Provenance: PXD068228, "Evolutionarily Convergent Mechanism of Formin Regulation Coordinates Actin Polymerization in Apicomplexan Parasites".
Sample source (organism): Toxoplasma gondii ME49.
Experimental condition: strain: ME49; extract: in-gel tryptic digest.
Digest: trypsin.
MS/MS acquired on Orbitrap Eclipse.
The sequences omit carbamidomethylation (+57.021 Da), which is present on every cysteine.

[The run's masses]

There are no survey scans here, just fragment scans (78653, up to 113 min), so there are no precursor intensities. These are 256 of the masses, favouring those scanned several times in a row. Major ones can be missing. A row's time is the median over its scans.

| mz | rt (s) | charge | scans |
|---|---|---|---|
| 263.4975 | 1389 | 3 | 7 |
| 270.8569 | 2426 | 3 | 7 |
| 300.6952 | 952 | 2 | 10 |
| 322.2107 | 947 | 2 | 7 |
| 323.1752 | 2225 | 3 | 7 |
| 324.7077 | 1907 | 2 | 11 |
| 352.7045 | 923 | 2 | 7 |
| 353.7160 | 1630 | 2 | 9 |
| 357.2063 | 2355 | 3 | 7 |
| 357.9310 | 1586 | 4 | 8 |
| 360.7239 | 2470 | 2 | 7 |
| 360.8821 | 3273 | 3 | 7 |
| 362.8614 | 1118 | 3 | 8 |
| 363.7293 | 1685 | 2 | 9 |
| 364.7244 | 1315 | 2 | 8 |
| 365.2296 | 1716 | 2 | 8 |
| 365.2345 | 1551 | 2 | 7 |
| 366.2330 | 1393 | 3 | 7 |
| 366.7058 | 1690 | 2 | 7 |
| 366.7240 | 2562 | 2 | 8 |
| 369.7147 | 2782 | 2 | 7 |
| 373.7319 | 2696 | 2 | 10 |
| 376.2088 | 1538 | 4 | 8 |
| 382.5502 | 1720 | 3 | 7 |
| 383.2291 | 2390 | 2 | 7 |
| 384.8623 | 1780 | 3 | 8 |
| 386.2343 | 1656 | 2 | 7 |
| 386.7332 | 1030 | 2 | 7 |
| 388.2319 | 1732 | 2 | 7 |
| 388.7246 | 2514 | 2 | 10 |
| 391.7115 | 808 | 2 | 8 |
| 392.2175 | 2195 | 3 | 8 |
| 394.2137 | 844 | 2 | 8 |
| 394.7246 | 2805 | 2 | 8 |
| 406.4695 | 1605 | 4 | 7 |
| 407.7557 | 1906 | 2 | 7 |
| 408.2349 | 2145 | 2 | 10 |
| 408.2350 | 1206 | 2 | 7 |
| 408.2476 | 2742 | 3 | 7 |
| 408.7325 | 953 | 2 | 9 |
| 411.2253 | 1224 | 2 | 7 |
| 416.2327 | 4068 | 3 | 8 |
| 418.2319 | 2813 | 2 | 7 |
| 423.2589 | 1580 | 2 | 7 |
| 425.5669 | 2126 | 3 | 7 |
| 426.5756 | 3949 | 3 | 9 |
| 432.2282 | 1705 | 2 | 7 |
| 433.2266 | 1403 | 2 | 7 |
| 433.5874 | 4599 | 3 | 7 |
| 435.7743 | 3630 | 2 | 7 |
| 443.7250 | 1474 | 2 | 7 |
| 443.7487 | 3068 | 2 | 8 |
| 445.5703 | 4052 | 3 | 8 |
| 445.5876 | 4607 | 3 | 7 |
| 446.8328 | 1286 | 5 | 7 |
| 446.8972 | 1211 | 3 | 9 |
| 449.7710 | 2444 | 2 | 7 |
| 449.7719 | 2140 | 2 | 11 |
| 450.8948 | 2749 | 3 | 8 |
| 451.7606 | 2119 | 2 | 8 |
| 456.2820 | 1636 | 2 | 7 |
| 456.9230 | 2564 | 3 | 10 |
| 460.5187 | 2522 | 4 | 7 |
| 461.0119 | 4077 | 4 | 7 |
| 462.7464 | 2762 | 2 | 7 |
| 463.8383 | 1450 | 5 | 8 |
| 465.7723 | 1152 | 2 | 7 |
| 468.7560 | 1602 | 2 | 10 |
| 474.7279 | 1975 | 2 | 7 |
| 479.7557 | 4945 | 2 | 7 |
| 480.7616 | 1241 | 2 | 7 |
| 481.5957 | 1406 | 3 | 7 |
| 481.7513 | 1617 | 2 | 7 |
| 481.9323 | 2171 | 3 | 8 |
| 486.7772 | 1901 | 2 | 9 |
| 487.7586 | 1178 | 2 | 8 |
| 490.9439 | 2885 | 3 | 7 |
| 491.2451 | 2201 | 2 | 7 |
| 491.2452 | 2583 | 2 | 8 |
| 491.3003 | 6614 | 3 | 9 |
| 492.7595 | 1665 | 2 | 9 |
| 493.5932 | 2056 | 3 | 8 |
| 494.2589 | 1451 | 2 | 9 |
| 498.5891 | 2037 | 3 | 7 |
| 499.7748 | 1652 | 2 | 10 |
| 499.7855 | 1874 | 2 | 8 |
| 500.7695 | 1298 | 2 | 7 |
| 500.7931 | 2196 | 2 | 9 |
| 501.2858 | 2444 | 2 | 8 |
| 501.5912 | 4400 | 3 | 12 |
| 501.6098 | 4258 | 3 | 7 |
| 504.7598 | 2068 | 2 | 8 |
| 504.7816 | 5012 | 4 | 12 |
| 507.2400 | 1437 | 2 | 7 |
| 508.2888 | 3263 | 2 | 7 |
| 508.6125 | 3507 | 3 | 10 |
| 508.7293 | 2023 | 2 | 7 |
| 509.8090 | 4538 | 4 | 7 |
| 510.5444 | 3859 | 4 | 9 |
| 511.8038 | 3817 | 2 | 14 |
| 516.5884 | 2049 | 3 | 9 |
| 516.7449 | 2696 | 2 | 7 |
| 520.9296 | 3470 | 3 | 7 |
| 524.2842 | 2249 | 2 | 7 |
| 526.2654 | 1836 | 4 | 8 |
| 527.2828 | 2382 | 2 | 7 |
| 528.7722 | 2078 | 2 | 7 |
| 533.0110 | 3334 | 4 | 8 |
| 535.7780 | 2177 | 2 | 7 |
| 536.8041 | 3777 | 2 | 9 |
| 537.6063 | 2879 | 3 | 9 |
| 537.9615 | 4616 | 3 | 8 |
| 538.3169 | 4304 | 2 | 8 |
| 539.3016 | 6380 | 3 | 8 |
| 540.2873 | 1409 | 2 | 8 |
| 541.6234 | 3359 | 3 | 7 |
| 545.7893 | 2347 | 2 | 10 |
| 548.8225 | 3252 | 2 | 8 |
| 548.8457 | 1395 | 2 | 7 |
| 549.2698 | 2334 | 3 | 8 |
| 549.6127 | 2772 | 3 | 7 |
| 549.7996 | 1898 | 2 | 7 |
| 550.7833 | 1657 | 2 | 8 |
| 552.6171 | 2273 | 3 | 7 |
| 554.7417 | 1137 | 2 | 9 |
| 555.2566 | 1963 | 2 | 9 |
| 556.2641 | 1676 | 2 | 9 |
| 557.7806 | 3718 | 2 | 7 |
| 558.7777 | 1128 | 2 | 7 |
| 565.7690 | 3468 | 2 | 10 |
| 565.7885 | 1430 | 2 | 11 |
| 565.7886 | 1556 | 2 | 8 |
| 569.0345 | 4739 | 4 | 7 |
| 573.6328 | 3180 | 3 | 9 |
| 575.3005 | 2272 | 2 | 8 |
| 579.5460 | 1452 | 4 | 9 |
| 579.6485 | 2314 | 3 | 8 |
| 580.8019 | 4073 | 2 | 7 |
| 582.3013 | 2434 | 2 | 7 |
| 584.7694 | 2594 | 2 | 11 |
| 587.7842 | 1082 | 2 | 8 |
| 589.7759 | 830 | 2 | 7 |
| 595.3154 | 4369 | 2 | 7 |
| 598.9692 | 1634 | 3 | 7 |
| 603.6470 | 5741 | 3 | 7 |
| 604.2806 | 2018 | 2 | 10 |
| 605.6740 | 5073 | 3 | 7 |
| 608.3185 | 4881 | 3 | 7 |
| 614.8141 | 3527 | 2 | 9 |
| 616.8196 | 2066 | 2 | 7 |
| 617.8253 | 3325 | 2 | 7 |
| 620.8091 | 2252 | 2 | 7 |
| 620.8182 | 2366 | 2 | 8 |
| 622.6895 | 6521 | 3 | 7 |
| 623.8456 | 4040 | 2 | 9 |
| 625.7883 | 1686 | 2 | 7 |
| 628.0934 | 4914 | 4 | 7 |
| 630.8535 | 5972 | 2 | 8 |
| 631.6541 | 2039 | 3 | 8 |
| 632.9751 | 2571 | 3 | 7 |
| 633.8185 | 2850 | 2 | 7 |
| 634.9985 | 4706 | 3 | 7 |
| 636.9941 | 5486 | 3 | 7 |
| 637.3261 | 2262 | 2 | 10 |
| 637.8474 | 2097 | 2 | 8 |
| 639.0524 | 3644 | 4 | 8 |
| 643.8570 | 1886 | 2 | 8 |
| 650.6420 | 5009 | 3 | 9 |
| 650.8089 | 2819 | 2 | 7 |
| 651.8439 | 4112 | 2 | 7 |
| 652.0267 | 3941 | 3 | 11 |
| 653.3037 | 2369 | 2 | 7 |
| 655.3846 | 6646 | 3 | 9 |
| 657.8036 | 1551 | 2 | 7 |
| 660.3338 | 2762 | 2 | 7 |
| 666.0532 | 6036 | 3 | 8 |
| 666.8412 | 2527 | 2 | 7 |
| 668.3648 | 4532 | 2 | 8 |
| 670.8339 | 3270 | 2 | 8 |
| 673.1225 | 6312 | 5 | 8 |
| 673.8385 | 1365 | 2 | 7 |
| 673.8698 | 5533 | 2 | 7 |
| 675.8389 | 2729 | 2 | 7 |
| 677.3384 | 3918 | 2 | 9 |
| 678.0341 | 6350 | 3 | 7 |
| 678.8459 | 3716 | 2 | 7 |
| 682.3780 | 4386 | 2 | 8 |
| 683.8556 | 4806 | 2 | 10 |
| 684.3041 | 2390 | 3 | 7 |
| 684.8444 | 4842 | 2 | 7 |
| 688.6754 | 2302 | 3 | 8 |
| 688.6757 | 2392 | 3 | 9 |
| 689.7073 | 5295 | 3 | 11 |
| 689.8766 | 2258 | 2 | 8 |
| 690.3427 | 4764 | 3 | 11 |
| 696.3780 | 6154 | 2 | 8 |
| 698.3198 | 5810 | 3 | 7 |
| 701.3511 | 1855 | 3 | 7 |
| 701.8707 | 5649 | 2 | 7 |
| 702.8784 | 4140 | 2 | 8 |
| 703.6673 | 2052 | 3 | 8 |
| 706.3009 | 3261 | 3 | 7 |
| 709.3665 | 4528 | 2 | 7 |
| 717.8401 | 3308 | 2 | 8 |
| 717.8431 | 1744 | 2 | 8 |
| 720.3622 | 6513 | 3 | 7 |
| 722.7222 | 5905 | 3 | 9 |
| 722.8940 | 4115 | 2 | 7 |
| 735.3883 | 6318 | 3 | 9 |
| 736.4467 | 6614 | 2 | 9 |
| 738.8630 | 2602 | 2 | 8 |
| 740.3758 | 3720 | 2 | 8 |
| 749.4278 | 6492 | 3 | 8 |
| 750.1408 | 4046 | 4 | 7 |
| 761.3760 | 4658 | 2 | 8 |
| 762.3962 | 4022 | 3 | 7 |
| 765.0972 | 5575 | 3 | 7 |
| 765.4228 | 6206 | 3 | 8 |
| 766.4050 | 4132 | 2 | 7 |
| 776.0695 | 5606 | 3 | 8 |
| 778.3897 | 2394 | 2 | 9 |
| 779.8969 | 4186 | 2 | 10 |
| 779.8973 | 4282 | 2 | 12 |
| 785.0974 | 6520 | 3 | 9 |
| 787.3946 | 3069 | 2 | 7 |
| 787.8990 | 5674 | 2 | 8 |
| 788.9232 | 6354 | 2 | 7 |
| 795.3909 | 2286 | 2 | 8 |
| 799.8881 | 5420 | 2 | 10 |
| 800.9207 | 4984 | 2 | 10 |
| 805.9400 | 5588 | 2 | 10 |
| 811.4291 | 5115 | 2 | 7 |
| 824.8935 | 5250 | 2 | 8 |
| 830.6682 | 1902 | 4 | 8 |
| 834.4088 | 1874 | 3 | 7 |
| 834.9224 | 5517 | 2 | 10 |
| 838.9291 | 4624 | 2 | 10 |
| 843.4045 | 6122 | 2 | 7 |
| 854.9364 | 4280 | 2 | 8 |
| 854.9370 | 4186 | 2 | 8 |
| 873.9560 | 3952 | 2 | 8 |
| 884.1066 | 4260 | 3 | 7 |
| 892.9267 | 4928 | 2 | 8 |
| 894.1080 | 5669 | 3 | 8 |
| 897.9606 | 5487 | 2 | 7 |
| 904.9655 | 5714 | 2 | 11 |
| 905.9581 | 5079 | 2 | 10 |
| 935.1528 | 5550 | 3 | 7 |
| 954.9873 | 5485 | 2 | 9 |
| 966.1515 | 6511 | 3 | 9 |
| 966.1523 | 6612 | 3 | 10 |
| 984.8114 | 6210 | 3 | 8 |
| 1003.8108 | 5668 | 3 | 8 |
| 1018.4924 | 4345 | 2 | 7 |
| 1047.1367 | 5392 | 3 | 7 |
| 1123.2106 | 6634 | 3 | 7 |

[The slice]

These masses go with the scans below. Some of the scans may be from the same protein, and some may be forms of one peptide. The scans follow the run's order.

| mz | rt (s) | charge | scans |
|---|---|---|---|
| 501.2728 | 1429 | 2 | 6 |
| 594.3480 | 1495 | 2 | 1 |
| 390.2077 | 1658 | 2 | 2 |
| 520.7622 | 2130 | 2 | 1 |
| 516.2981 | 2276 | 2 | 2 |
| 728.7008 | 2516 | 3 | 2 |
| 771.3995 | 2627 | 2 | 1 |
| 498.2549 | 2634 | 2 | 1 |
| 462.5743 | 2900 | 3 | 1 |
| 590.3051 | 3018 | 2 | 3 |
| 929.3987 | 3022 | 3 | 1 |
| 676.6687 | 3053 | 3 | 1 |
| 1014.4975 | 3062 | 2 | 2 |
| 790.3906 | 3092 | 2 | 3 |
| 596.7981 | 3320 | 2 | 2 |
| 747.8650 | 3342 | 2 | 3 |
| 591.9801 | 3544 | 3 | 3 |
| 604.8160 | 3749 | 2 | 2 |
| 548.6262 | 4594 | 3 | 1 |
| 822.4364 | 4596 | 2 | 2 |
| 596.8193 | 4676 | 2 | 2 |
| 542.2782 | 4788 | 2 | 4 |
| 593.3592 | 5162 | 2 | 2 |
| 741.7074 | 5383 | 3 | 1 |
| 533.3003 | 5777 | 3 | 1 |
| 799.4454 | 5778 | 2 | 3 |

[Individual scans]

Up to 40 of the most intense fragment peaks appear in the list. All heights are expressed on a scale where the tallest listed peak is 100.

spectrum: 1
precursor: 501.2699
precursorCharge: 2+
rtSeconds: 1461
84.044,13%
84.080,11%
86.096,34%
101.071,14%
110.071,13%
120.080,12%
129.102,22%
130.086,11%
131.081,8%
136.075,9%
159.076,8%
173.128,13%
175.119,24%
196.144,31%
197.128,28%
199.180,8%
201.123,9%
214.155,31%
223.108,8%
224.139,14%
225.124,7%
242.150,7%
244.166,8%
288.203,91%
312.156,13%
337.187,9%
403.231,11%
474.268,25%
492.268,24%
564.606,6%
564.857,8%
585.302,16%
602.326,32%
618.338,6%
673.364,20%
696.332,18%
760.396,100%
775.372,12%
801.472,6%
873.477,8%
Fragment assignments:
- 175.119: y1
- 288.203: y2
- 403.231: y3
- 474.268: y4
- 602.326: y5
- 673.364: y6
- 337.187: y6²⁺
- 760.396: y7
- 873.477: y8
- 242.150: b2
- 585.302: y5-NH3
- 224.139: b2-H2O
- 225.124: b2-NH3
- 312.156: b3-NH3
- 696.332: b7-H2O
- 101.071: a1
- 214.155: a2
- 492.268: prec-H2O²⁺
- 131.081: int SA-CO
- 159.076: int SA
- 173.128: int LS-CO
- 201.123: int LS
- 84.044: imm(Q-NH3)
- 86.096: imm(L/I)
Top hit: QLSAQADLR, fairly high, 90%

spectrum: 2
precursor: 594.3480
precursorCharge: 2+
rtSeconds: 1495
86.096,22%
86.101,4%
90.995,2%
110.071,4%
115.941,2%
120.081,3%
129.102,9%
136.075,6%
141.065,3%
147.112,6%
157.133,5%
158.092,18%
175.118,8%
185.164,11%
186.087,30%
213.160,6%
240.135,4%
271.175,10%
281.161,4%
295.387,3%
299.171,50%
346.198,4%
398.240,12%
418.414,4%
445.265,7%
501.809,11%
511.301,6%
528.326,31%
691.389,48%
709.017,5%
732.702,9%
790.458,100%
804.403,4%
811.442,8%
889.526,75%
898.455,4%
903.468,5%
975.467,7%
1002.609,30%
Fragment assignments:
- 175.118: y1
- 528.326: y4
- 691.389: y5
- 346.198: y5²⁺
- 790.458: y6
- 889.526: y7
- 445.265: y7²⁺
- 1002.609: y8
- 501.809: y8²⁺
- 186.087: b2
- 299.171: b3
- 398.240: b4
- 511.301: y4-NH3
- 281.161: b3-H2O
- 158.092: a2
- 271.175: a3
- 185.164: int LV-CO
- 213.160: int LV
- 86.096: imm(L/I)
- 136.075: imm(Y)
Top hit: NALVVYPQKR, high, 99%

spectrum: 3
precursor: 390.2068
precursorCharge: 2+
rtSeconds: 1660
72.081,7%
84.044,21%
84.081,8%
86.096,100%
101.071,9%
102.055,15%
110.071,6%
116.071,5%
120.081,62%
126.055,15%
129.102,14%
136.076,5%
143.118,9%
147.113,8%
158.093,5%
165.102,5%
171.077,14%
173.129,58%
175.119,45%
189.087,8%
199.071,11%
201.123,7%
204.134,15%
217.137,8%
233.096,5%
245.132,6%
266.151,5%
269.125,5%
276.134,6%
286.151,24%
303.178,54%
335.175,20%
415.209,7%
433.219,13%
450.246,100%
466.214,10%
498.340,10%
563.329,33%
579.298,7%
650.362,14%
Fragment assignments:
- 175.119: y1
- 563.329: y5
- 158.093: y1-NH3
- 199.071: b2-H2O
- 189.087: a2
- 276.134: int GFA
- 86.096: imm(L/I)
- 120.081: imm(F)
Top hit: TDGFALR, low, 45%

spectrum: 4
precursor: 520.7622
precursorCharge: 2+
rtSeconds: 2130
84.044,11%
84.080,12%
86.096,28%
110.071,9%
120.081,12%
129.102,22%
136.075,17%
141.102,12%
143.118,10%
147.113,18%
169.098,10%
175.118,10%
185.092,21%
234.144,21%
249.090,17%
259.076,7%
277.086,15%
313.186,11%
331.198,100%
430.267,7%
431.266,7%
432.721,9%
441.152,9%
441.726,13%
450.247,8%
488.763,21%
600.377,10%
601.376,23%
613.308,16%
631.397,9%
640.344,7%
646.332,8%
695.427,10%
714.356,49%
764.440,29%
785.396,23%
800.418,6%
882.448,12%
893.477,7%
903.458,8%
Fragment assignments:
- 175.118: y1
- 450.247: y3
- 613.308: y4
- 714.356: y5
- 785.396: y6
- 882.448: y7
- 441.726: y7²⁺
- 432.721: y7-H2O²⁺
- 84.044: imm(Q-NH3)
- 120.081: imm(F)
- 136.075: imm(Y)
Top hit: TGPATYFQR, high, 99%

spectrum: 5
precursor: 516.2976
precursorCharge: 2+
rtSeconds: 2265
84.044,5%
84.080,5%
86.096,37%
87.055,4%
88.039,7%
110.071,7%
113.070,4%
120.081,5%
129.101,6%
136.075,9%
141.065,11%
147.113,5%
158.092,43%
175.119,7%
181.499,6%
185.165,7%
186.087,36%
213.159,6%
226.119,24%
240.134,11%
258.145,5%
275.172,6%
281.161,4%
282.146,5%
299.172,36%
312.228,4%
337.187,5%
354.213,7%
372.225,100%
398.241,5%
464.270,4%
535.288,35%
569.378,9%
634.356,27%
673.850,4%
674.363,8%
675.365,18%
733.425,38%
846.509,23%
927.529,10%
Relative to scan 2, this peptide measures about 156.10 Da lighter. Shared peaks include scan 2's b2, b3 and b4. Moved by the same mass: scan 2's y4 to 372.225 (y3 here), y5 to 535.288 (y4 here), y6 to 634.356 (y5 here), y7 to 733.425 (y6 here), y8 to 846.509 (y7 here).
Fragment assignments:
- 147.113: y1
- 275.172: y2
- 372.225: y3
- 535.288: y4
- 634.356: y5
- 733.425: y6
- 846.509: y7
- 186.087: b2
- 299.172: b3
- 398.241: b4
- 129.101: y1-H2O
- 258.145: y2-NH3
- 354.213: y3-H2O
- 281.161: b3-H2O
- 282.146: b3-NH3
- 87.055: a1
- 158.092: a2
- 185.165: int LV-CO
- 213.159: int LV
- 226.119: int PQ
- 312.228: int LVV
- 84.044: imm(Q-NH3)
- 84.080: imm(K-NH3)
- 86.096: imm(L/I)
- 136.075: imm(Y)
Top hit: NALVVYPQK, high, 99%

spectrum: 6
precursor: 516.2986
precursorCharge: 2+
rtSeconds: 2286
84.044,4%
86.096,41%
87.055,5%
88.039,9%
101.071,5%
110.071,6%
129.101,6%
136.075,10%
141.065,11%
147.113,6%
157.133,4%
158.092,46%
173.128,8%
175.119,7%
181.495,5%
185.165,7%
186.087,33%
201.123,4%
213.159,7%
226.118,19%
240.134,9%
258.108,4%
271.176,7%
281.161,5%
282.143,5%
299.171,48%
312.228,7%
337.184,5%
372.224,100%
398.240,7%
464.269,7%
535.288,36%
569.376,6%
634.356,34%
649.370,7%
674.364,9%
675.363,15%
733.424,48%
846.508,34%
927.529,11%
The same precursor as scan 5 and at about the same time. Recurring here: scan 5's b3, b4, y1, y3, y4, y5, y6 and y7.
Fragment assignments:
- 147.113: y1
- 372.224: y3
- 535.288: y4
- 634.356: y5
- 733.424: y6
- 846.508: y7
- 186.087: b2
- 299.171: b3
- 398.240: b4
- 129.101: y1-H2O
- 281.161: b3-H2O
- 282.143: b3-NH3
- 87.055: a1
- 158.092: a2
- 271.176: a3
- 185.165: int LV-CO
- 213.159: int LV
- 226.118: int PQ
- 312.228: int LVV
- 84.044: imm(Q-NH3)
- 86.096: imm(L/I)
- 101.071: imm(Q)
- 136.075: imm(Y)
Top hit: NALVVYPQK, high, 99%

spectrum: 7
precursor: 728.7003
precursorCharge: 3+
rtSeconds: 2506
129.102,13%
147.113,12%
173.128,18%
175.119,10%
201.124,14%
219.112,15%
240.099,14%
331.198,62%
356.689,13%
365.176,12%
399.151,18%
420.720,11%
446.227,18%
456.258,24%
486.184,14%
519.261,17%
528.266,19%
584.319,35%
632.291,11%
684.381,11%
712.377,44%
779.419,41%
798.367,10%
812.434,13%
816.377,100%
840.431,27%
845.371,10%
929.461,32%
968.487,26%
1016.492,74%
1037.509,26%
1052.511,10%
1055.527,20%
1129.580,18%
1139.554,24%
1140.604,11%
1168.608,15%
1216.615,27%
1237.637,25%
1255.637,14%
Fragment assignments:
- 147.113: y1
- 331.198: y3
- 446.227: y4
- 632.291: y6
- 365.176: y7²⁺
- 816.377: y8
- 929.461: y9
- 1016.492: y10
- 1129.580: y11
- 1216.615: y12
- 456.258: b4
- 584.319: b5
- 712.377: b6
- 356.689: b6²⁺
- 840.431: b7
- 420.720: b7²⁺
- 968.487: b8
- 1055.527: b9
- 528.266: b9²⁺
- 1168.608: b10
- 1255.637: b11
- 812.434: b15²⁺
- 129.102: y1-H2O
- 798.367: y8-H2O
- 1037.509: b9-H2O
- 519.261: b9-H2O²⁺
- 1237.637: b11-H2O
- 684.381: a6
- 173.128: int SL-CO
- 201.124: int SL
- 399.151: int PADD
Top hit: RLGEQQQQSLSISPADDPSK, high, 99%

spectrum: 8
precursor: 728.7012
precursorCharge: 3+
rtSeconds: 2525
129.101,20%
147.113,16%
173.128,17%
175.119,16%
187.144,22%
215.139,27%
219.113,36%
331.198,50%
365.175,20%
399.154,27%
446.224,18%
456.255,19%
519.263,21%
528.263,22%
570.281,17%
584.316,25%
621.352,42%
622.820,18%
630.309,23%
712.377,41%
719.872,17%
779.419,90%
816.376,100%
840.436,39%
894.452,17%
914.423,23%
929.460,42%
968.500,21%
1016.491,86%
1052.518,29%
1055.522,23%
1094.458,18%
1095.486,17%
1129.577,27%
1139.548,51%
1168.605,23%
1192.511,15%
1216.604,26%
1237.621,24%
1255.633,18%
The same precursor as scan 7 and at about the same time. The peaks in common include that scan's y3, y4, y7²⁺, y8, y9, y10, y11 and y12.
Fragment assignments:
- 147.113: y1
- 331.198: y3
- 446.224: y4
- 365.175: y7²⁺
- 816.376: y8
- 929.460: y9
- 1016.491: y10
- 1129.577: y11
- 1216.604: y12
- 456.255: b4
- 584.316: b5
- 712.377: b6
- 840.436: b7
- 968.500: b8
- 1055.522: b9
- 528.263: b9²⁺
- 1168.605: b10
- 1255.633: b11
- 129.101: y1-H2O
- 519.263: b9-H2O²⁺
- 1237.621: b11-H2O
- 719.872: b13-NH3²⁺
- 399.154: int PADD
Top hit: RLGEQQQQSLSISPADDPSK, high, 99%

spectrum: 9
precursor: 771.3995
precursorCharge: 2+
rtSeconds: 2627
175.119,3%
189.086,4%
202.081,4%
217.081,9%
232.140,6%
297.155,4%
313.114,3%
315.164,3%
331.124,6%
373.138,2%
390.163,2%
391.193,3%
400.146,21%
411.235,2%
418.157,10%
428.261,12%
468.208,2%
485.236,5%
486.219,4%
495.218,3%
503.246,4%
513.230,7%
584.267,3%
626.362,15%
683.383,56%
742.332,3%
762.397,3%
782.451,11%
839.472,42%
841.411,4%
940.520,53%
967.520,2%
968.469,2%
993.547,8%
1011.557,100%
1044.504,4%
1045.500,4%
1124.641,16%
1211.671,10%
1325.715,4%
Fragment assignments:
- 175.119: y1
- 232.140: y2
- 428.261: y4
- 626.362: y6
- 683.383: y7
- 782.451: y8
- 839.472: y9
- 940.520: y10
- 1011.557: y11
- 1124.641: y12
- 1211.671: y13
- 1325.715: y14
- 217.081: b2
- 331.124: b3
- 418.157: b4
- 411.235: y4-NH3
- 993.547: y11-H2O
- 313.114: b3-H2O
- 400.146: b4-H2O
- 513.230: b5-H2O
- 584.267: b6-H2O
- 742.332: b8-H2O
- 841.411: b9-H2O
- 189.086: a2
- 390.163: a4
- 762.397: prec-H2O²⁺
- 202.081: int NS
- 297.155: int NSI-H2O
- 315.164: int NSI
Top hit: SENSIATGVGPTPVGR, high, 99%

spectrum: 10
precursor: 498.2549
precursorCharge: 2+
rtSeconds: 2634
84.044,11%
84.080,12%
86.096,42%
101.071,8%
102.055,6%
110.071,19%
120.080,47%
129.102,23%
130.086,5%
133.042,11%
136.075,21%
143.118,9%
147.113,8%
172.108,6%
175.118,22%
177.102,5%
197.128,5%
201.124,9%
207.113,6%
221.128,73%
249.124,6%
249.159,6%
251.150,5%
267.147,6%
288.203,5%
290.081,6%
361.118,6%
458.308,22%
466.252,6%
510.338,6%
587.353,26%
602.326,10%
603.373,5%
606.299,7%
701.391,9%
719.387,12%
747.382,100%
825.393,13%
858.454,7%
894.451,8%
Fragment assignments:
- 175.118: y1
- 288.203: y2
- 458.308: y4
- 587.353: y5
- 747.382: y6
- 894.451: y7
- 249.124: b2
- 221.128: a2
- 290.081: int CE
- 361.118: int CEA
- 84.044: imm(E-H2O)
- 86.096: imm(L/I)
- 102.055: imm(E)
- 120.080: imm(F)
- 133.042: imm(C(cam))
Top hit: TFCEAVLR, high, 99%

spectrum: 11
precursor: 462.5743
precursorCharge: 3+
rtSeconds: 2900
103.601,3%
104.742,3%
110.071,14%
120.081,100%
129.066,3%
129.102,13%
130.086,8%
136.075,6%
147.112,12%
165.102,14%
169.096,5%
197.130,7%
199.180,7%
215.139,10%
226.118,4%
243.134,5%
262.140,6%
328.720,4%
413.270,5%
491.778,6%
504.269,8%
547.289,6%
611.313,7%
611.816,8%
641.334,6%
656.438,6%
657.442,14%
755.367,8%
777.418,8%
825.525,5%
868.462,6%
Fragment assignments:
- 147.112: y1
- 262.140: y2
- 504.269: y4
- 641.334: y5
- 755.367: y6
- 868.462: y7
- 129.102: y1-H2O
- 130.086: y1-NH3
- 547.289: y9-NH3²⁺
- 611.313: y10-NH3²⁺
- 215.139: int EL-CO
- 243.134: int EL
- 110.071: imm(H)
- 120.081: imm(F)
- 611.816: y10-NH3²⁺ iso1
Top hit: FQELLNHELDK, high, 99%

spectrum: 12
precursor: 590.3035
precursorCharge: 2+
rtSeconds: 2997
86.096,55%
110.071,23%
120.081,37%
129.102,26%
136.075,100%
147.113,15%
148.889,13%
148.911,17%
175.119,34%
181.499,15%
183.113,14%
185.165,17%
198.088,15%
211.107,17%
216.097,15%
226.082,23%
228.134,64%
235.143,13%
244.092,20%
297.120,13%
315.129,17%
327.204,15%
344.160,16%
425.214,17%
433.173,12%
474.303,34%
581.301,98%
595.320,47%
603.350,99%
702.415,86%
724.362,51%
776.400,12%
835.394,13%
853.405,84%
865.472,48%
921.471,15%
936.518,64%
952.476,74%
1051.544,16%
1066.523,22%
Fragment assignments:
- 175.119: y1
- 474.303: y4
- 603.350: y5
- 702.415: y6
- 865.472: y7
- 936.518: y8
- 1051.544: y9
- 244.092: b2
- 315.129: b3
- 226.082: b2-H2O
- 297.120: b3-H2O
- 216.097: a2
- 581.301: prec-H2O²⁺
- 86.096: imm(L/I)
- 136.075: imm(Y)
Top hit: QDAYVESVIR, high, 99%

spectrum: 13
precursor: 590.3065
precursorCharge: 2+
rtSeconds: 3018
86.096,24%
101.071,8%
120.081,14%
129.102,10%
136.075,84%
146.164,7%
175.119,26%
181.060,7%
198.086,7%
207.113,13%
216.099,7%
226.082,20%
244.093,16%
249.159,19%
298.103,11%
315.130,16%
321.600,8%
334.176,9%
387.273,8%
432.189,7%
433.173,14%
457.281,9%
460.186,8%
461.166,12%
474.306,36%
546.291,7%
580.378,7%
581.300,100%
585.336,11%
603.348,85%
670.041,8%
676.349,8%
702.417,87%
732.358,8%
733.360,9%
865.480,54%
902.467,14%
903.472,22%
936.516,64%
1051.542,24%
Same precursor as scan 12 and at about the same time. Recurring here: that scan's b3, y1, y4, y5, y6, y7, y8 and y9.
Fragment assignments:
- 175.119: y1
- 387.273: y3
- 474.306: y4
- 603.348: y5
- 702.417: y6
- 865.480: y7
- 936.516: y8
- 1051.542: y9
- 244.093: b2
- 315.130: b3
- 457.281: y4-NH3
- 585.336: y5-H2O
- 226.082: b2-H2O
- 298.103: b3-NH3
- 460.186: b4-H2O
- 461.166: b4-NH3
- 101.071: a1
- 216.099: a2
- 581.300: prec-H2O²⁺
- 334.176: int AYV
- 86.096: imm(L/I)
- 136.075: imm(Y)
Top hit: QDAYVESVIR, high, 99%

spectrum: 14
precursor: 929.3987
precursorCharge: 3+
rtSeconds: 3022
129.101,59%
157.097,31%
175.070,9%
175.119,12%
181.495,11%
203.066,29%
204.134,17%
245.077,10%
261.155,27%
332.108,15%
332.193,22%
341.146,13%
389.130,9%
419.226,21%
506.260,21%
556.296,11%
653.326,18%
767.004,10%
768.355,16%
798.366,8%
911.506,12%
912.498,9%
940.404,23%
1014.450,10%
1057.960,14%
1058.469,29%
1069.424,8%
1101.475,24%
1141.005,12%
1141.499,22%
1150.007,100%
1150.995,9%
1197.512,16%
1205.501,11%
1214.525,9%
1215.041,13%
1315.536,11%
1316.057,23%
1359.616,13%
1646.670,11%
Fragment assignments:
- 204.134: y2
- 261.155: y3
- 332.193: y4
- 419.226: y5
- 506.260: y6
- 653.326: y7
- 768.355: y8
- 940.404: y10
- 1197.512: y13
- 798.366: y16²⁺
- 1014.450: y20²⁺
- 1057.960: y21²⁺
- 1101.475: y22²⁺
- 1150.007: y23²⁺
- 1214.525: y24²⁺
- 1315.536: y26²⁺
- 157.097: b2
- 1141.005: y23-H2O²⁺
- 1141.499: y23-NH3²⁺
- 1205.501: y24-H2O²⁺
- 341.146: b4-H2O
- 129.101: a2
- 175.070: int SS
- 203.066: int SD
- 245.077: int DE
- 332.108: int SDE
- 1058.469: y21²⁺ iso1
Top hit: GVSDEPSSSSEERELGAEGDDFSSAGGK, high, 99%

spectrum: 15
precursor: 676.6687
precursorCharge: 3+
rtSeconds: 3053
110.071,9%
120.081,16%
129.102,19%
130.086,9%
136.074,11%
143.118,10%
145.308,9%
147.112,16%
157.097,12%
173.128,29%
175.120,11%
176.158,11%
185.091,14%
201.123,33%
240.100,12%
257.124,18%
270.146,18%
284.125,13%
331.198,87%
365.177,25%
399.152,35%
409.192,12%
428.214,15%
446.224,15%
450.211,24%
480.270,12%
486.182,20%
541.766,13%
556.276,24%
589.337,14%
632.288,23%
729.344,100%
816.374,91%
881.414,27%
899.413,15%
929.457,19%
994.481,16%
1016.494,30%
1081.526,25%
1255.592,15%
Against scan 7, the neutral mass is about 156.09 Da lighter. Recurring here: that scan's y1, y3, y4, y6, y7²⁺, y8, y9 and y10. Moved by the same mass: scan 7's b5 to 428.214 (b4 here), b6 to 556.276 (b5 here), b9 to 899.413 (b8 here).
Fragment assignments:
- 147.112: y1
- 331.198: y3
- 446.224: y4
- 632.288: y6
- 729.344: y7
- 365.177: y7²⁺
- 816.374: y8
- 929.457: y9
- 1016.494: y10
- 428.214: b4
- 556.276: b5
- 899.413: b8
- 129.102: y1-H2O
- 130.086: y1-NH3
- 157.097: y3-H2O²⁺
- 881.414: b8-H2O
- 1081.526: b10-H2O
- 143.118: a2
- 173.128: int SL-CO
- 185.091: int SP
- 201.123: int SL
- 257.124: int QQ
- 284.125: int PAD
- 399.152: int PADD
Top hit: LGEQQQQSLSISPADDPSK, high, 99%

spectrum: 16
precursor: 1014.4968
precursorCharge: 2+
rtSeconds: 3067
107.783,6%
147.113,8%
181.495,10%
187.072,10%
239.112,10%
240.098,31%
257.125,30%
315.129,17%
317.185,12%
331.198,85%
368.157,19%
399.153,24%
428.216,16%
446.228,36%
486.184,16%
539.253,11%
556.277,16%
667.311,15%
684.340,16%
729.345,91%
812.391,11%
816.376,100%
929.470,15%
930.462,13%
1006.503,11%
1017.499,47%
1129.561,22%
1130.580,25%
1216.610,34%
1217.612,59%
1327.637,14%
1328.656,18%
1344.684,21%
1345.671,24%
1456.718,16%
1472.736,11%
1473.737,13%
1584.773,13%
Same neutral mass as scan 15, in a different charge state and at about the same time. The peaks in common include scan 15's b4, b5, y1, y3, y4, y7, y8 and y9.
Fragment assignments:
- 147.113: y1
- 331.198: y3
- 446.228: y4
- 729.345: y7
- 816.376: y8
- 929.470: y9
- 1129.561: y11
- 1216.610: y12
- 1344.684: y13
- 1472.736: y14
- 428.216: b4
- 556.277: b5
- 684.340: b6
- 812.391: b7
- 1327.637: y13-NH3
- 539.253: b5-NH3
- 667.311: b6-NH3
- 187.072: int GE
- 257.125: int QQ
- 315.129: int GEQ
- 399.153: int PADD
- 1473.737: y14 iso1
Top hit: LGEQQQQSLSISPADDPSK, high, 99%

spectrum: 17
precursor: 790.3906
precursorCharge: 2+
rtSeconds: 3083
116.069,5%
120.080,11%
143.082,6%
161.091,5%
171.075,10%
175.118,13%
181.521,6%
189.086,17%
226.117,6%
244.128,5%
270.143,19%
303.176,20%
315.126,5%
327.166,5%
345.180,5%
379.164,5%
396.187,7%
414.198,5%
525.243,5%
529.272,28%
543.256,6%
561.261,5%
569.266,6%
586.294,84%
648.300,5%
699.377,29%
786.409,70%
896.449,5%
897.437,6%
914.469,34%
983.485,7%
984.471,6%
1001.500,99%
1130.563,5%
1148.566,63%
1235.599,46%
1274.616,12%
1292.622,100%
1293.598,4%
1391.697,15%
Fragment assignments:
- 175.118: y1
- 303.176: y3
- 529.272: y5
- 586.294: y6
- 699.377: y7
- 786.409: y8
- 914.469: y9
- 1001.500: y10
- 1235.599: y12
- 1292.622: y13
- 1391.697: y14
- 189.086: b2
- 345.180: b4
- 1148.566: b12
- 569.266: y6-NH3
- 896.449: y9-H2O
- 897.437: y9-NH3
- 983.485: y10-H2O
- 984.471: y10-NH3
- 1274.616: y13-H2O
- 171.075: b2-H2O
- 270.143: b3-H2O
- 327.166: b4-H2O
- 414.198: b5-H2O
- 561.261: b6-H2O
- 648.300: b7-H2O
- 161.091: a2
- 226.117: int VGS-H2O
- 244.128: int VGS
- 379.164: int GSFS
- 120.080: imm(F)
Top hit: STVGSFSQSLGPEGAR, high, 99%

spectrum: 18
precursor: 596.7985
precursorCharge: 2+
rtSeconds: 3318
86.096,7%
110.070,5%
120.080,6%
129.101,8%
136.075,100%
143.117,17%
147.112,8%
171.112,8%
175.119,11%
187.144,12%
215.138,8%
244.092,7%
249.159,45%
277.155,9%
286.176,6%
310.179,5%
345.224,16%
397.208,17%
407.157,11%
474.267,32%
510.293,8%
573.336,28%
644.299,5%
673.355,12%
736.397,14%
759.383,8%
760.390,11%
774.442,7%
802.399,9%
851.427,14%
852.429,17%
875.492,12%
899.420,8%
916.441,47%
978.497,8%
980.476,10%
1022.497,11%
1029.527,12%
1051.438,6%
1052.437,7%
Fragment assignments:
- 147.112: y1
- 310.179: y2
- 397.208: y3
- 510.293: y4
- 673.355: y5
- 802.399: y6
- 916.441: y7
- 1029.527: y8
- 277.155: b2
- 129.101: y1-H2O
- 899.420: y7-NH3
- 249.159: a2
- 244.092: int NE
- 407.157: int NEY
- 86.096: imm(L/I)
- 136.075: imm(Y)
Top hit: YLNEYISYK, high, 99%

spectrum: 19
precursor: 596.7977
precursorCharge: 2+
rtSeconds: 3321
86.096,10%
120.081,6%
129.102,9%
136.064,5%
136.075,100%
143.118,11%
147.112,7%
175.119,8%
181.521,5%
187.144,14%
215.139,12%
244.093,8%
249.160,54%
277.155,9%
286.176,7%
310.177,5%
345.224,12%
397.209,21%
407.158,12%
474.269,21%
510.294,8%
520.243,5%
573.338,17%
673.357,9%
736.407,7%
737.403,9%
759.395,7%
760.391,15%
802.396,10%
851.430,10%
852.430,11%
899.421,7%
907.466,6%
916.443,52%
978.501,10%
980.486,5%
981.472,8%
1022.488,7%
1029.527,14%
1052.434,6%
The same precursor as scan 18 and at about the same time. Shared peaks include scan 18's y1, y2, y3, y4, y5, y6, y7 and y8.
Fragment assignments:
- 147.112: y1
- 310.177: y2
- 397.209: y3
- 510.294: y4
- 673.357: y5
- 802.396: y6
- 916.443: y7
- 1029.527: y8
- 277.155: b2
- 520.243: b4
- 129.102: y1-H2O
- 899.421: y7-NH3
- 249.160: a2
- 244.093: int NE
- 407.158: int NEY
- 86.096: imm(L/I)
- 136.075: imm(Y)
Top hit: YLNEYISYK, high, 99%

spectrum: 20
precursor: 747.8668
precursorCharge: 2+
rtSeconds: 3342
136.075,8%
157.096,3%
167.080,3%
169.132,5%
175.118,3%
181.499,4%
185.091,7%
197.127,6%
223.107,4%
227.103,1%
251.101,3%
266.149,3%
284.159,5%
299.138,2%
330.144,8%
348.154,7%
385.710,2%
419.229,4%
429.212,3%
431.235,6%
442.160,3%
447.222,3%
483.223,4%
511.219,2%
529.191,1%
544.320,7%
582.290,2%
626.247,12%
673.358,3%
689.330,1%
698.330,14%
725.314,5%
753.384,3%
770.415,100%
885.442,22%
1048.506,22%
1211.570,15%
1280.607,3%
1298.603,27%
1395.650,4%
Fragment assignments:
- 175.118: y1
- 431.235: y5
- 544.320: y6
- 673.358: y7
- 770.415: y8
- 385.710: y8²⁺
- 885.442: y9
- 1048.506: y10
- 1211.570: y11
- 1298.603: y12
- 1395.650: y13
- 698.330: y13²⁺
- 197.127: b2
- 284.159: b3
- 447.222: b4
- 725.314: b6
- 753.384: y8-NH3
- 689.330: y13-H2O²⁺
- 266.149: b3-H2O
- 429.212: b4-H2O
- 169.132: a2
- 419.229: a4
- 157.096: int PS-CO
- 167.080: int PS-H2O
- 185.091: int PS
- 223.107: int SY-CO
- 227.103: int PE
- 251.101: int SY
- 330.144: int PSY-H2O
- 348.154: int PSY
- 442.160: int YYD
- 511.219: int PSYY
- 529.191: int SYYD
- 626.247: int PSYYD
- 136.075: imm(Y)
Top hit: VPSYYDPEIGGAAR, high, 99%

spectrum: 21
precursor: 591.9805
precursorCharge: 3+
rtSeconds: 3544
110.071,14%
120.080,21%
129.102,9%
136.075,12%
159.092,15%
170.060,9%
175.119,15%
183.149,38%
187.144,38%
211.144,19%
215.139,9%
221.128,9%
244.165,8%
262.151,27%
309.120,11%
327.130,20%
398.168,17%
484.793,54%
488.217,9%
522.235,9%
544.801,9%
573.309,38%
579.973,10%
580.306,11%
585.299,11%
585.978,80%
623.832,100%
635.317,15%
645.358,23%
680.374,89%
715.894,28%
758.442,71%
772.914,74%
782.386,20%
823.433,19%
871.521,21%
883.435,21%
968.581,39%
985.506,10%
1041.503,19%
Fragment assignments:
- 175.119: y1
- 262.151: y2
- 585.299: y5
- 544.801: y9²⁺
- 573.309: y10²⁺
- 623.832: y11²⁺
- 680.374: y12²⁺
- 715.894: y13²⁺
- 772.914: y14²⁺
- 823.433: y15²⁺
- 327.130: b3-NH3
- 398.168: b4-NH3
- 585.978: prec-H2O³⁺
- 187.144: int LT-CO
- 215.139: int LT
- 120.080: imm(F)
Top hit: QTNALTGSIFRPPESR, high, 99%
Looks chimeric with: AAGTTFLSEMR (2+, m/z 592.29): y4 522.235, y5 635.317, y6 782.386, y7 883.435, y9 1041.503

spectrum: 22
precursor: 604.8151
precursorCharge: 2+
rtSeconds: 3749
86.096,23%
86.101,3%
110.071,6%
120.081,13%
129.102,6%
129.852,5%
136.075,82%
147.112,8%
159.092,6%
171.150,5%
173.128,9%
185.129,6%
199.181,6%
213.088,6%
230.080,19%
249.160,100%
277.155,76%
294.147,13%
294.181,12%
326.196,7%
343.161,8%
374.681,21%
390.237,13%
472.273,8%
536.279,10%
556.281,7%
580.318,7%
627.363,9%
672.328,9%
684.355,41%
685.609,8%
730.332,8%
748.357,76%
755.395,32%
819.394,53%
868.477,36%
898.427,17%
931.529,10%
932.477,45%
Fragment assignments:
- 147.112: y1
- 294.147: y2
- 536.279: y4
- 748.357: y6
- 374.681: y6²⁺
- 819.394: y7
- 932.477: y8
- 277.155: b2
- 390.237: b3
- 129.102: y1-H2O
- 684.355: y6-CH4SO
- 755.395: y7-CH4SO
- 868.477: y8-CH4SO
- 249.160: a2
- 185.129: int IA
- 213.088: int PD
- 86.096: imm(L/I)
- 136.075: imm(Y)
Top hit: YLIAPDELM(ox)K, high, 99%

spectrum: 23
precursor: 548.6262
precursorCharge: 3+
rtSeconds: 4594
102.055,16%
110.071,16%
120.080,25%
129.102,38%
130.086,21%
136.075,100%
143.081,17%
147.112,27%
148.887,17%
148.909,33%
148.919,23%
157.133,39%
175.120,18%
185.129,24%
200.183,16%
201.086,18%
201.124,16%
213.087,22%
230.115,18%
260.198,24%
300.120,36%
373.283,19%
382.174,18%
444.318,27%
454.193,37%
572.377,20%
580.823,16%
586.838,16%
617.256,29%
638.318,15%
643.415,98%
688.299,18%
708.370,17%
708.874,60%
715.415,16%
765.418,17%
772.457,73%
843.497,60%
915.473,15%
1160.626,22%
Fragment assignments:
- 147.112: y1
- 260.198: y2
- 373.283: y3
- 444.318: y4
- 572.377: y5
- 643.415: y6
- 772.457: y7
- 843.497: y8
- 1160.626: y11
- 580.823: y11²⁺
- 185.129: b2
- 638.318: b7
- 129.102: y1-H2O
- 130.086: y1-NH3
- 157.133: a2
- 201.086: int AE
- 213.087: int PD
- 300.120: int PDS
- 454.193: int PDSPG
- 617.256: int PDSPGY
- 102.055: imm(E)
- 136.075: imm(Y)
Top hit: LAPDSPGYAEAQALLK, high, 99%

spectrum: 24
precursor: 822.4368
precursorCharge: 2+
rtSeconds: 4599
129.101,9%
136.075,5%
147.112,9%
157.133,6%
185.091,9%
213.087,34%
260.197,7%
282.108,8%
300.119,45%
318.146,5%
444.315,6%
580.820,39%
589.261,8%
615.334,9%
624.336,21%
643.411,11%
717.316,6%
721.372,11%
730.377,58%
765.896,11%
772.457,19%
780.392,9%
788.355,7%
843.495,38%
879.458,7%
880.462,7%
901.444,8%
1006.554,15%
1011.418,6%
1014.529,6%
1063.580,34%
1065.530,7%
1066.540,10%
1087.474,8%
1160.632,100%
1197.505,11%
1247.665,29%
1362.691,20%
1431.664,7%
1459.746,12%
Same neutral mass as scan 23, at another charge and at about the same time. Shared peaks include that scan's y1, y2, y4, y6, y7, y8, y11 and y11²⁺.
Fragment assignments:
- 147.112: y1
- 260.197: y2
- 444.315: y4
- 643.411: y6
- 772.457: y7
- 843.495: y8
- 1006.554: y9
- 1063.580: y10
- 1160.632: y11
- 580.820: y11²⁺
- 1247.665: y12
- 624.336: y12²⁺
- 1362.691: y13
- 1459.746: y14
- 730.377: y14²⁺
- 765.896: y15²⁺
- 129.101: y1-H2O
- 615.334: y12-H2O²⁺
- 721.372: y14-H2O²⁺
- 157.133: a2
- 185.091: int SP
- 213.087: int PD
- 282.108: int PDS-H2O
- 300.119: int PDS
- 318.146: int PGY
- 589.261: int PGYAEA
- 136.075: imm(Y)
Top hit: LAPDSPGYAEAQALLK, high, 99%

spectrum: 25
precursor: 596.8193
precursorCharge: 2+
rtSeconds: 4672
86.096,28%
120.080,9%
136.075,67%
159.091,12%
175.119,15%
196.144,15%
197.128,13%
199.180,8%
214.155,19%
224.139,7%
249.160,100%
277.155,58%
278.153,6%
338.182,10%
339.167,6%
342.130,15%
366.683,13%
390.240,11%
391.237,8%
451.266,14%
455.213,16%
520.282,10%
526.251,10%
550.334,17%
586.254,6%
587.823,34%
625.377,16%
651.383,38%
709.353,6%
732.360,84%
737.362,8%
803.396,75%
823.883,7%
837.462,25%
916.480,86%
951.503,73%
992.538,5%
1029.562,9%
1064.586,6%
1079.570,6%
Relative to scan 22, this peptide measures about 15.99 Da lighter. Recurring here: scan 22's b2 and b3. Shifted by that mass, divided by the ion's charge: scan 22's y2 to 278.153, y4 to 520.282, y6 to 732.360, y6²⁺ to 366.683, y7 to 803.396.
Fragment assignments:
- 278.153: y2
- 391.237: y3
- 520.282: y4
- 732.360: y6
- 366.683: y6²⁺
- 803.396: y7
- 916.480: y8
- 1029.562: y9
- 277.155: b2
- 390.240: b3
- 249.160: a2
- 342.130: int PDE
- 455.213: int PDEL
- 586.254: int PDELM
- 86.096: imm(L/I)
- 136.075: imm(Y)
Top hit: YLIAPDELMK, high, 99%

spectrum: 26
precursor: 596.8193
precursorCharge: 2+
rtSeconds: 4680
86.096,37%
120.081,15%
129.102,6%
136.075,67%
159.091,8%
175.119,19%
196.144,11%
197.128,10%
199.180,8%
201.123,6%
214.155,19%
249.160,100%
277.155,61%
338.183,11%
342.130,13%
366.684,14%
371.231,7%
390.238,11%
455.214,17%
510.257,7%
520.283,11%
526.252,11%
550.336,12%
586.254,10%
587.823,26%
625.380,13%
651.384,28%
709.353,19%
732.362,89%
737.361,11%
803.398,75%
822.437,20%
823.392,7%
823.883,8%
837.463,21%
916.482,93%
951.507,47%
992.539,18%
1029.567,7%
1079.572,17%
Same precursor as scan 25 and at about the same time. The peaks in common include that scan's b2, b3, y4, y6, y6²⁺, y7, y8 and y9.
Fragment assignments:
- 520.283: y4
- 732.362: y6
- 366.684: y6²⁺
- 803.398: y7
- 916.482: y8
- 1029.567: y9
- 277.155: b2
- 390.238: b3
- 129.102: y1-H2O
- 249.160: a2
- 342.130: int PDE
- 455.214: int PDEL
- 586.254: int PDELM
- 86.096: imm(L/I)
- 136.075: imm(Y)
Top hit: YLIAPDELMK, high, 99%
Looks chimeric with: ISGLIYEEIR (2+, m/z 596.83): y1 175.119, b2 201.123, b4 371.231, y5 709.353, y6 822.437, y8 992.539, y9 1079.572

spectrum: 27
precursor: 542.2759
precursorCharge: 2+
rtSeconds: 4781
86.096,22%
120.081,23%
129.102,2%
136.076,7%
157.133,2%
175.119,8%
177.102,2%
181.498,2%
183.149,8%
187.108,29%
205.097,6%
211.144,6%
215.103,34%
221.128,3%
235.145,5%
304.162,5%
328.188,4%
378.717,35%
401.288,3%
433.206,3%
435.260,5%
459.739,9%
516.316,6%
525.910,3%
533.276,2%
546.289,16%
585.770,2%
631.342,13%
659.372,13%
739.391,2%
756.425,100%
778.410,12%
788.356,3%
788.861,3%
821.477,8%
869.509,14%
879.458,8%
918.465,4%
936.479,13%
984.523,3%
Fragment assignments:
- 175.119: y1
- 401.288: y3
- 516.316: y4
- 631.342: y5
- 778.410: y6
- 879.458: y7
- 936.479: y8
- 205.097: b2
- 918.465: y8-H2O
- 459.739: y8-H2O²⁺
- 177.102: a2
- 533.276: prec-H2O²⁺
- 86.096: imm(L/I)
- 120.081: imm(F)
Top hit: FGTFDDLIR, high, 99%

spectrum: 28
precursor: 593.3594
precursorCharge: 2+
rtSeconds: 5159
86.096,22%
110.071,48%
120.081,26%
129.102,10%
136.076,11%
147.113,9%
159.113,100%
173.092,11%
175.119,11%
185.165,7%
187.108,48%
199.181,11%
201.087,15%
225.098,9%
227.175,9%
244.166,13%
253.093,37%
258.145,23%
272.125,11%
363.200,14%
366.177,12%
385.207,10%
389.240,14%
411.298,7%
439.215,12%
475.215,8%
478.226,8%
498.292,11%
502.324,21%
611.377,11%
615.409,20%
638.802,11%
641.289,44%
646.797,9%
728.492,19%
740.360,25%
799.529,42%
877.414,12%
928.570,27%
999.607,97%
Fragment assignments:
- 147.113: y1
- 389.240: y3
- 502.324: y4
- 615.409: y5
- 728.492: y6
- 799.529: y7
- 928.570: y8
- 999.607: y9
- 187.108: b2
- 258.145: b3
- 129.102: y1-H2O
- 159.113: a2
- 173.092: int AE-CO
- 199.181: int LI-CO
- 201.087: int AE
- 227.175: int LI
- 272.125: int AEA
- 385.207: int AEAL
- 411.298: int ALIL
- 86.096: imm(L/I)
Top hit: SVAEALILLEK, high, 99%
Looks chimeric with: DHLVTM(ox)HDVLDAMHVYDSTR (4+, m/z 593.53): y1 175.119, b2 253.093, y3 363.200, b3 366.177, y4 478.226, y5 641.289, y6 740.360, y7 877.414

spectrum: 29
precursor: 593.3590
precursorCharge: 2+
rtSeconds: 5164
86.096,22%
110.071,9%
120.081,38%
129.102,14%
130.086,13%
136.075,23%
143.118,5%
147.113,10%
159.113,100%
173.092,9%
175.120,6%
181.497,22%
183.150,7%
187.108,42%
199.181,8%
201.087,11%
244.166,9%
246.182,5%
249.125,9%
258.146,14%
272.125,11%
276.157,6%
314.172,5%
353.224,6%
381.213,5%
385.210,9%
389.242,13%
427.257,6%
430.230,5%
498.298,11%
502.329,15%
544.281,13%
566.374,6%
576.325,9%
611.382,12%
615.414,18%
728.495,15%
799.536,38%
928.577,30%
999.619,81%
Same precursor as scan 28 and at about the same time. Recurring here: that scan's y1, y3, y4, y5, y6, y7, y8 and y9.
Fragment assignments:
- 147.113: y1
- 276.157: y2
- 389.242: y3
- 502.329: y4
- 615.414: y5
- 728.495: y6
- 799.536: y7
- 928.577: y8
- 999.619: y9
- 187.108: b2
- 258.146: b3
- 129.102: y1-H2O
- 130.086: y1-NH3
- 159.113: a2
- 173.092: int AE-CO
- 201.087: int AE
- 272.125: int AEA
- 314.172: int EAL
- 385.210: int AEAL
- 427.257: int EALI
- 86.096: imm(L/I)
Top hit: SVAEALILLEK, high, 99%

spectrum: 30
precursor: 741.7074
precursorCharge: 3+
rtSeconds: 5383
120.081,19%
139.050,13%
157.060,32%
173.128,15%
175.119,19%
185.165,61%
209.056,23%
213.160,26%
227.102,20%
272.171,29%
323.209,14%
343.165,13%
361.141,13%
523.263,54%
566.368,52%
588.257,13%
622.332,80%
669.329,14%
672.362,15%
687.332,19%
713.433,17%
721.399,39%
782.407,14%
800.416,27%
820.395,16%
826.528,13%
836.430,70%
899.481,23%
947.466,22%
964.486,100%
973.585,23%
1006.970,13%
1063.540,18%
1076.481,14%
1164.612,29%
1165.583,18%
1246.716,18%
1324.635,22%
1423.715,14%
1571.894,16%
Fragment assignments:
- 175.119: y1
- 523.263: y4
- 622.332: y5
- 721.399: y6
- 836.430: y7
- 964.486: y8
- 1063.540: y9
- 1164.612: y10
- 1324.635: y11
- 1423.715: y12
- 213.160: b2
- 672.362: b7
- 800.416: b8
- 899.481: b9
- 947.466: y8-NH3
- 782.407: b8-H2O
- 185.165: a2
- 120.081: imm(F)
Top hit: VITGSDVQVCTVQDVVSNFR, high, 99%

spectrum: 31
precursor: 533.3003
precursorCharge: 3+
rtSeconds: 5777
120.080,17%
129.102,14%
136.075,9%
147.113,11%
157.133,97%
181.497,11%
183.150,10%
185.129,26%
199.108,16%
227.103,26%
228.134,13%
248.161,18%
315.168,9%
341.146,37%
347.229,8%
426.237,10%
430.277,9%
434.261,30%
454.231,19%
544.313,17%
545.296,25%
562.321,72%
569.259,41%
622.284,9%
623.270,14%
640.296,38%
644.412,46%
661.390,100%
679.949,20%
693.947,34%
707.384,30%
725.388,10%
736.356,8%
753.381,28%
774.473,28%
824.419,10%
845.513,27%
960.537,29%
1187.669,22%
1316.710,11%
Fragment assignments:
- 147.113: y1
- 248.161: y2
- 347.229: y3
- 434.261: y4
- 562.321: y5
- 661.390: y6
- 774.473: y7
- 845.513: y8
- 960.537: y9
- 1187.669: y11
- 1316.710: y12
- 707.384: y13²⁺
- 185.129: b2
- 753.381: b7
- 824.419: b8
- 129.102: y1-H2O
- 544.313: y5-H2O
- 545.296: y5-NH3
- 736.356: b7-NH3
- 157.133: a2
- 725.388: a7
- 199.108: int PE-CO
- 227.103: int PE
- 228.134: int NL
- 315.168: int VQS
- 341.146: int PEN
- 454.231: int IPEN
- 569.259: int PENLD
- 640.296: int PENLDA
Top hit: AIPENLDALVQSVTK, high, 99%

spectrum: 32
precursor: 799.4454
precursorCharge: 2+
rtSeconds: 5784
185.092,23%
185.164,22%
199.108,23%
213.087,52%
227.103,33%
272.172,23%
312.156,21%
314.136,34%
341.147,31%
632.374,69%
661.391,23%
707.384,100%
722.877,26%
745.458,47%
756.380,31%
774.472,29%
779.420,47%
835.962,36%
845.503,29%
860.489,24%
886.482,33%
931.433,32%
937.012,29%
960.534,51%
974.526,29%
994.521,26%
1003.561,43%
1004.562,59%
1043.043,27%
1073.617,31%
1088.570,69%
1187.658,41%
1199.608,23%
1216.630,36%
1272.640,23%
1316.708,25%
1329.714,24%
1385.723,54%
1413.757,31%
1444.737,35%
Same neutral mass as scan 31, in a different charge state and at about the same time. Shared peaks include scan 31's y6, y7, y8, y9, y11, y12 and y13²⁺.
Fragment assignments:
- 661.391: y6
- 774.472: y7
- 845.503: y8
- 960.534: y9
- 1073.617: y10
- 1187.658: y11
- 1316.708: y12
- 1413.757: y13
- 707.384: y13²⁺
- 341.147: int PEN
Top hit: AIPENLDALVQSVTK, high, 99%

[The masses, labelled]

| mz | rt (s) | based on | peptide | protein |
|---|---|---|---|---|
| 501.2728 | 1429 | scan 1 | QLSAQADLR | vtc2 |
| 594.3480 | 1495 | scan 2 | NALVVYPQKR | vtc2 |
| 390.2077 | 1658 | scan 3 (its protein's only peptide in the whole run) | TDGFALR (only a guess) | Transmembrane protein (S8EUU2), if the peptide is right (rests on one peptide) |
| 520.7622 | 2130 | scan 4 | TGPATYFQR | V-type proton ATPase subunit C (A0A125YL36) |
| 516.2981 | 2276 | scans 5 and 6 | NALVVYPQK | vtc2 |
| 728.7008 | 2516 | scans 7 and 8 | RLGEQQQQSLSISPADDPSK | vtc2 |
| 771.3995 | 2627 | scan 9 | SENSIATGVGPTPVGR | Nmda receptor glutamate-binding chain (A0A125YU36) |
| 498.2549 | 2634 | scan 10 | TFCEAVLR | V-type proton ATPase subunit C (A0A125YL36) |
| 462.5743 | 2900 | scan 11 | FQELLNHELDK | vtc2 |
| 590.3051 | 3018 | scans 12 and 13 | QDAYVESVIR | V-type proton ATPase subunit C (A0A125YL36) |
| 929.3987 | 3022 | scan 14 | GVSDEPSSSSEERELGAEGDDFSSAGGK | vtc2 |
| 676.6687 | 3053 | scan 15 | LGEQQQQSLSISPADDPSK | vtc2 |
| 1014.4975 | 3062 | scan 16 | LGEQQQQSLSISPADDPSK | vtc2 |
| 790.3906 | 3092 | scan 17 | STVGSFSQSLGPEGAR | vtc2 |
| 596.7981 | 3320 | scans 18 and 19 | YLNEYISYK | vtc2 |
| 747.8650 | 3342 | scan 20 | VPSYYDPEIGGAAR | Nmda receptor glutamate-binding chain (A0A125YU36) |
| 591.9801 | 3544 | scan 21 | QTNALTGSIFRPPESR | vtc2 |
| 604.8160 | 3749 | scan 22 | YLIAPDELM(ox)K | vtc2 |
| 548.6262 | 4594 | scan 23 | LAPDSPGYAEAQALLK | vtc2 |
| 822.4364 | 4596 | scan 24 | LAPDSPGYAEAQALLK | vtc2 |
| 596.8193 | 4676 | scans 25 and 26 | YLIAPDELMK | vtc2 |
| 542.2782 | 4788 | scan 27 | FGTFDDLIR | V-type proton ATPase subunit C (A0A125YL36) |
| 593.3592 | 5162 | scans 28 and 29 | SVAEALILLEK | vtc2 |
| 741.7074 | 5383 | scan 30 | VITGSDVQVCTVQDVVSNFR | vtc2 |
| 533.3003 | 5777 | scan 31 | AIPENLDALVQSVTK | V-type proton ATPase subunit C (A0A125YL36) |
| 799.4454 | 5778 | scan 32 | AIPENLDALVQSVTK | V-type proton ATPase subunit C (A0A125YL36) |

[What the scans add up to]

- Scans 1, 2, 5, 6, 7, 8, 11, 14, 15, 16, 17, 18, 19, 21, 22, 23, 24, 25, 26, 28, 29 and 30: 14 peptides of Vacuolar transporter chaperone complex subunit 2 (vtc2, A0A125YS36). These scans cover residues 6-23, 31-77, 112-127, 138-147, 167-194, 223-233, 316-335, 344-359 and 401-410 of its 1308 residues.
- Scans 4, 10, 12, 13, 27, 31 and 32: 5 peptides of V-type proton ATPase subunit C (TGME49_315620, A0A125YL36). These scans cover residues 59-67, 75-84, 129-143, 171-179 and 324-331 of its 404 residues.
- Scans 9 and 20: 2 peptides of Nmda receptor glutamate-binding chain (TGME49_309560, A0A125YU36). These scans cover residues 5-34 of its 265 residues.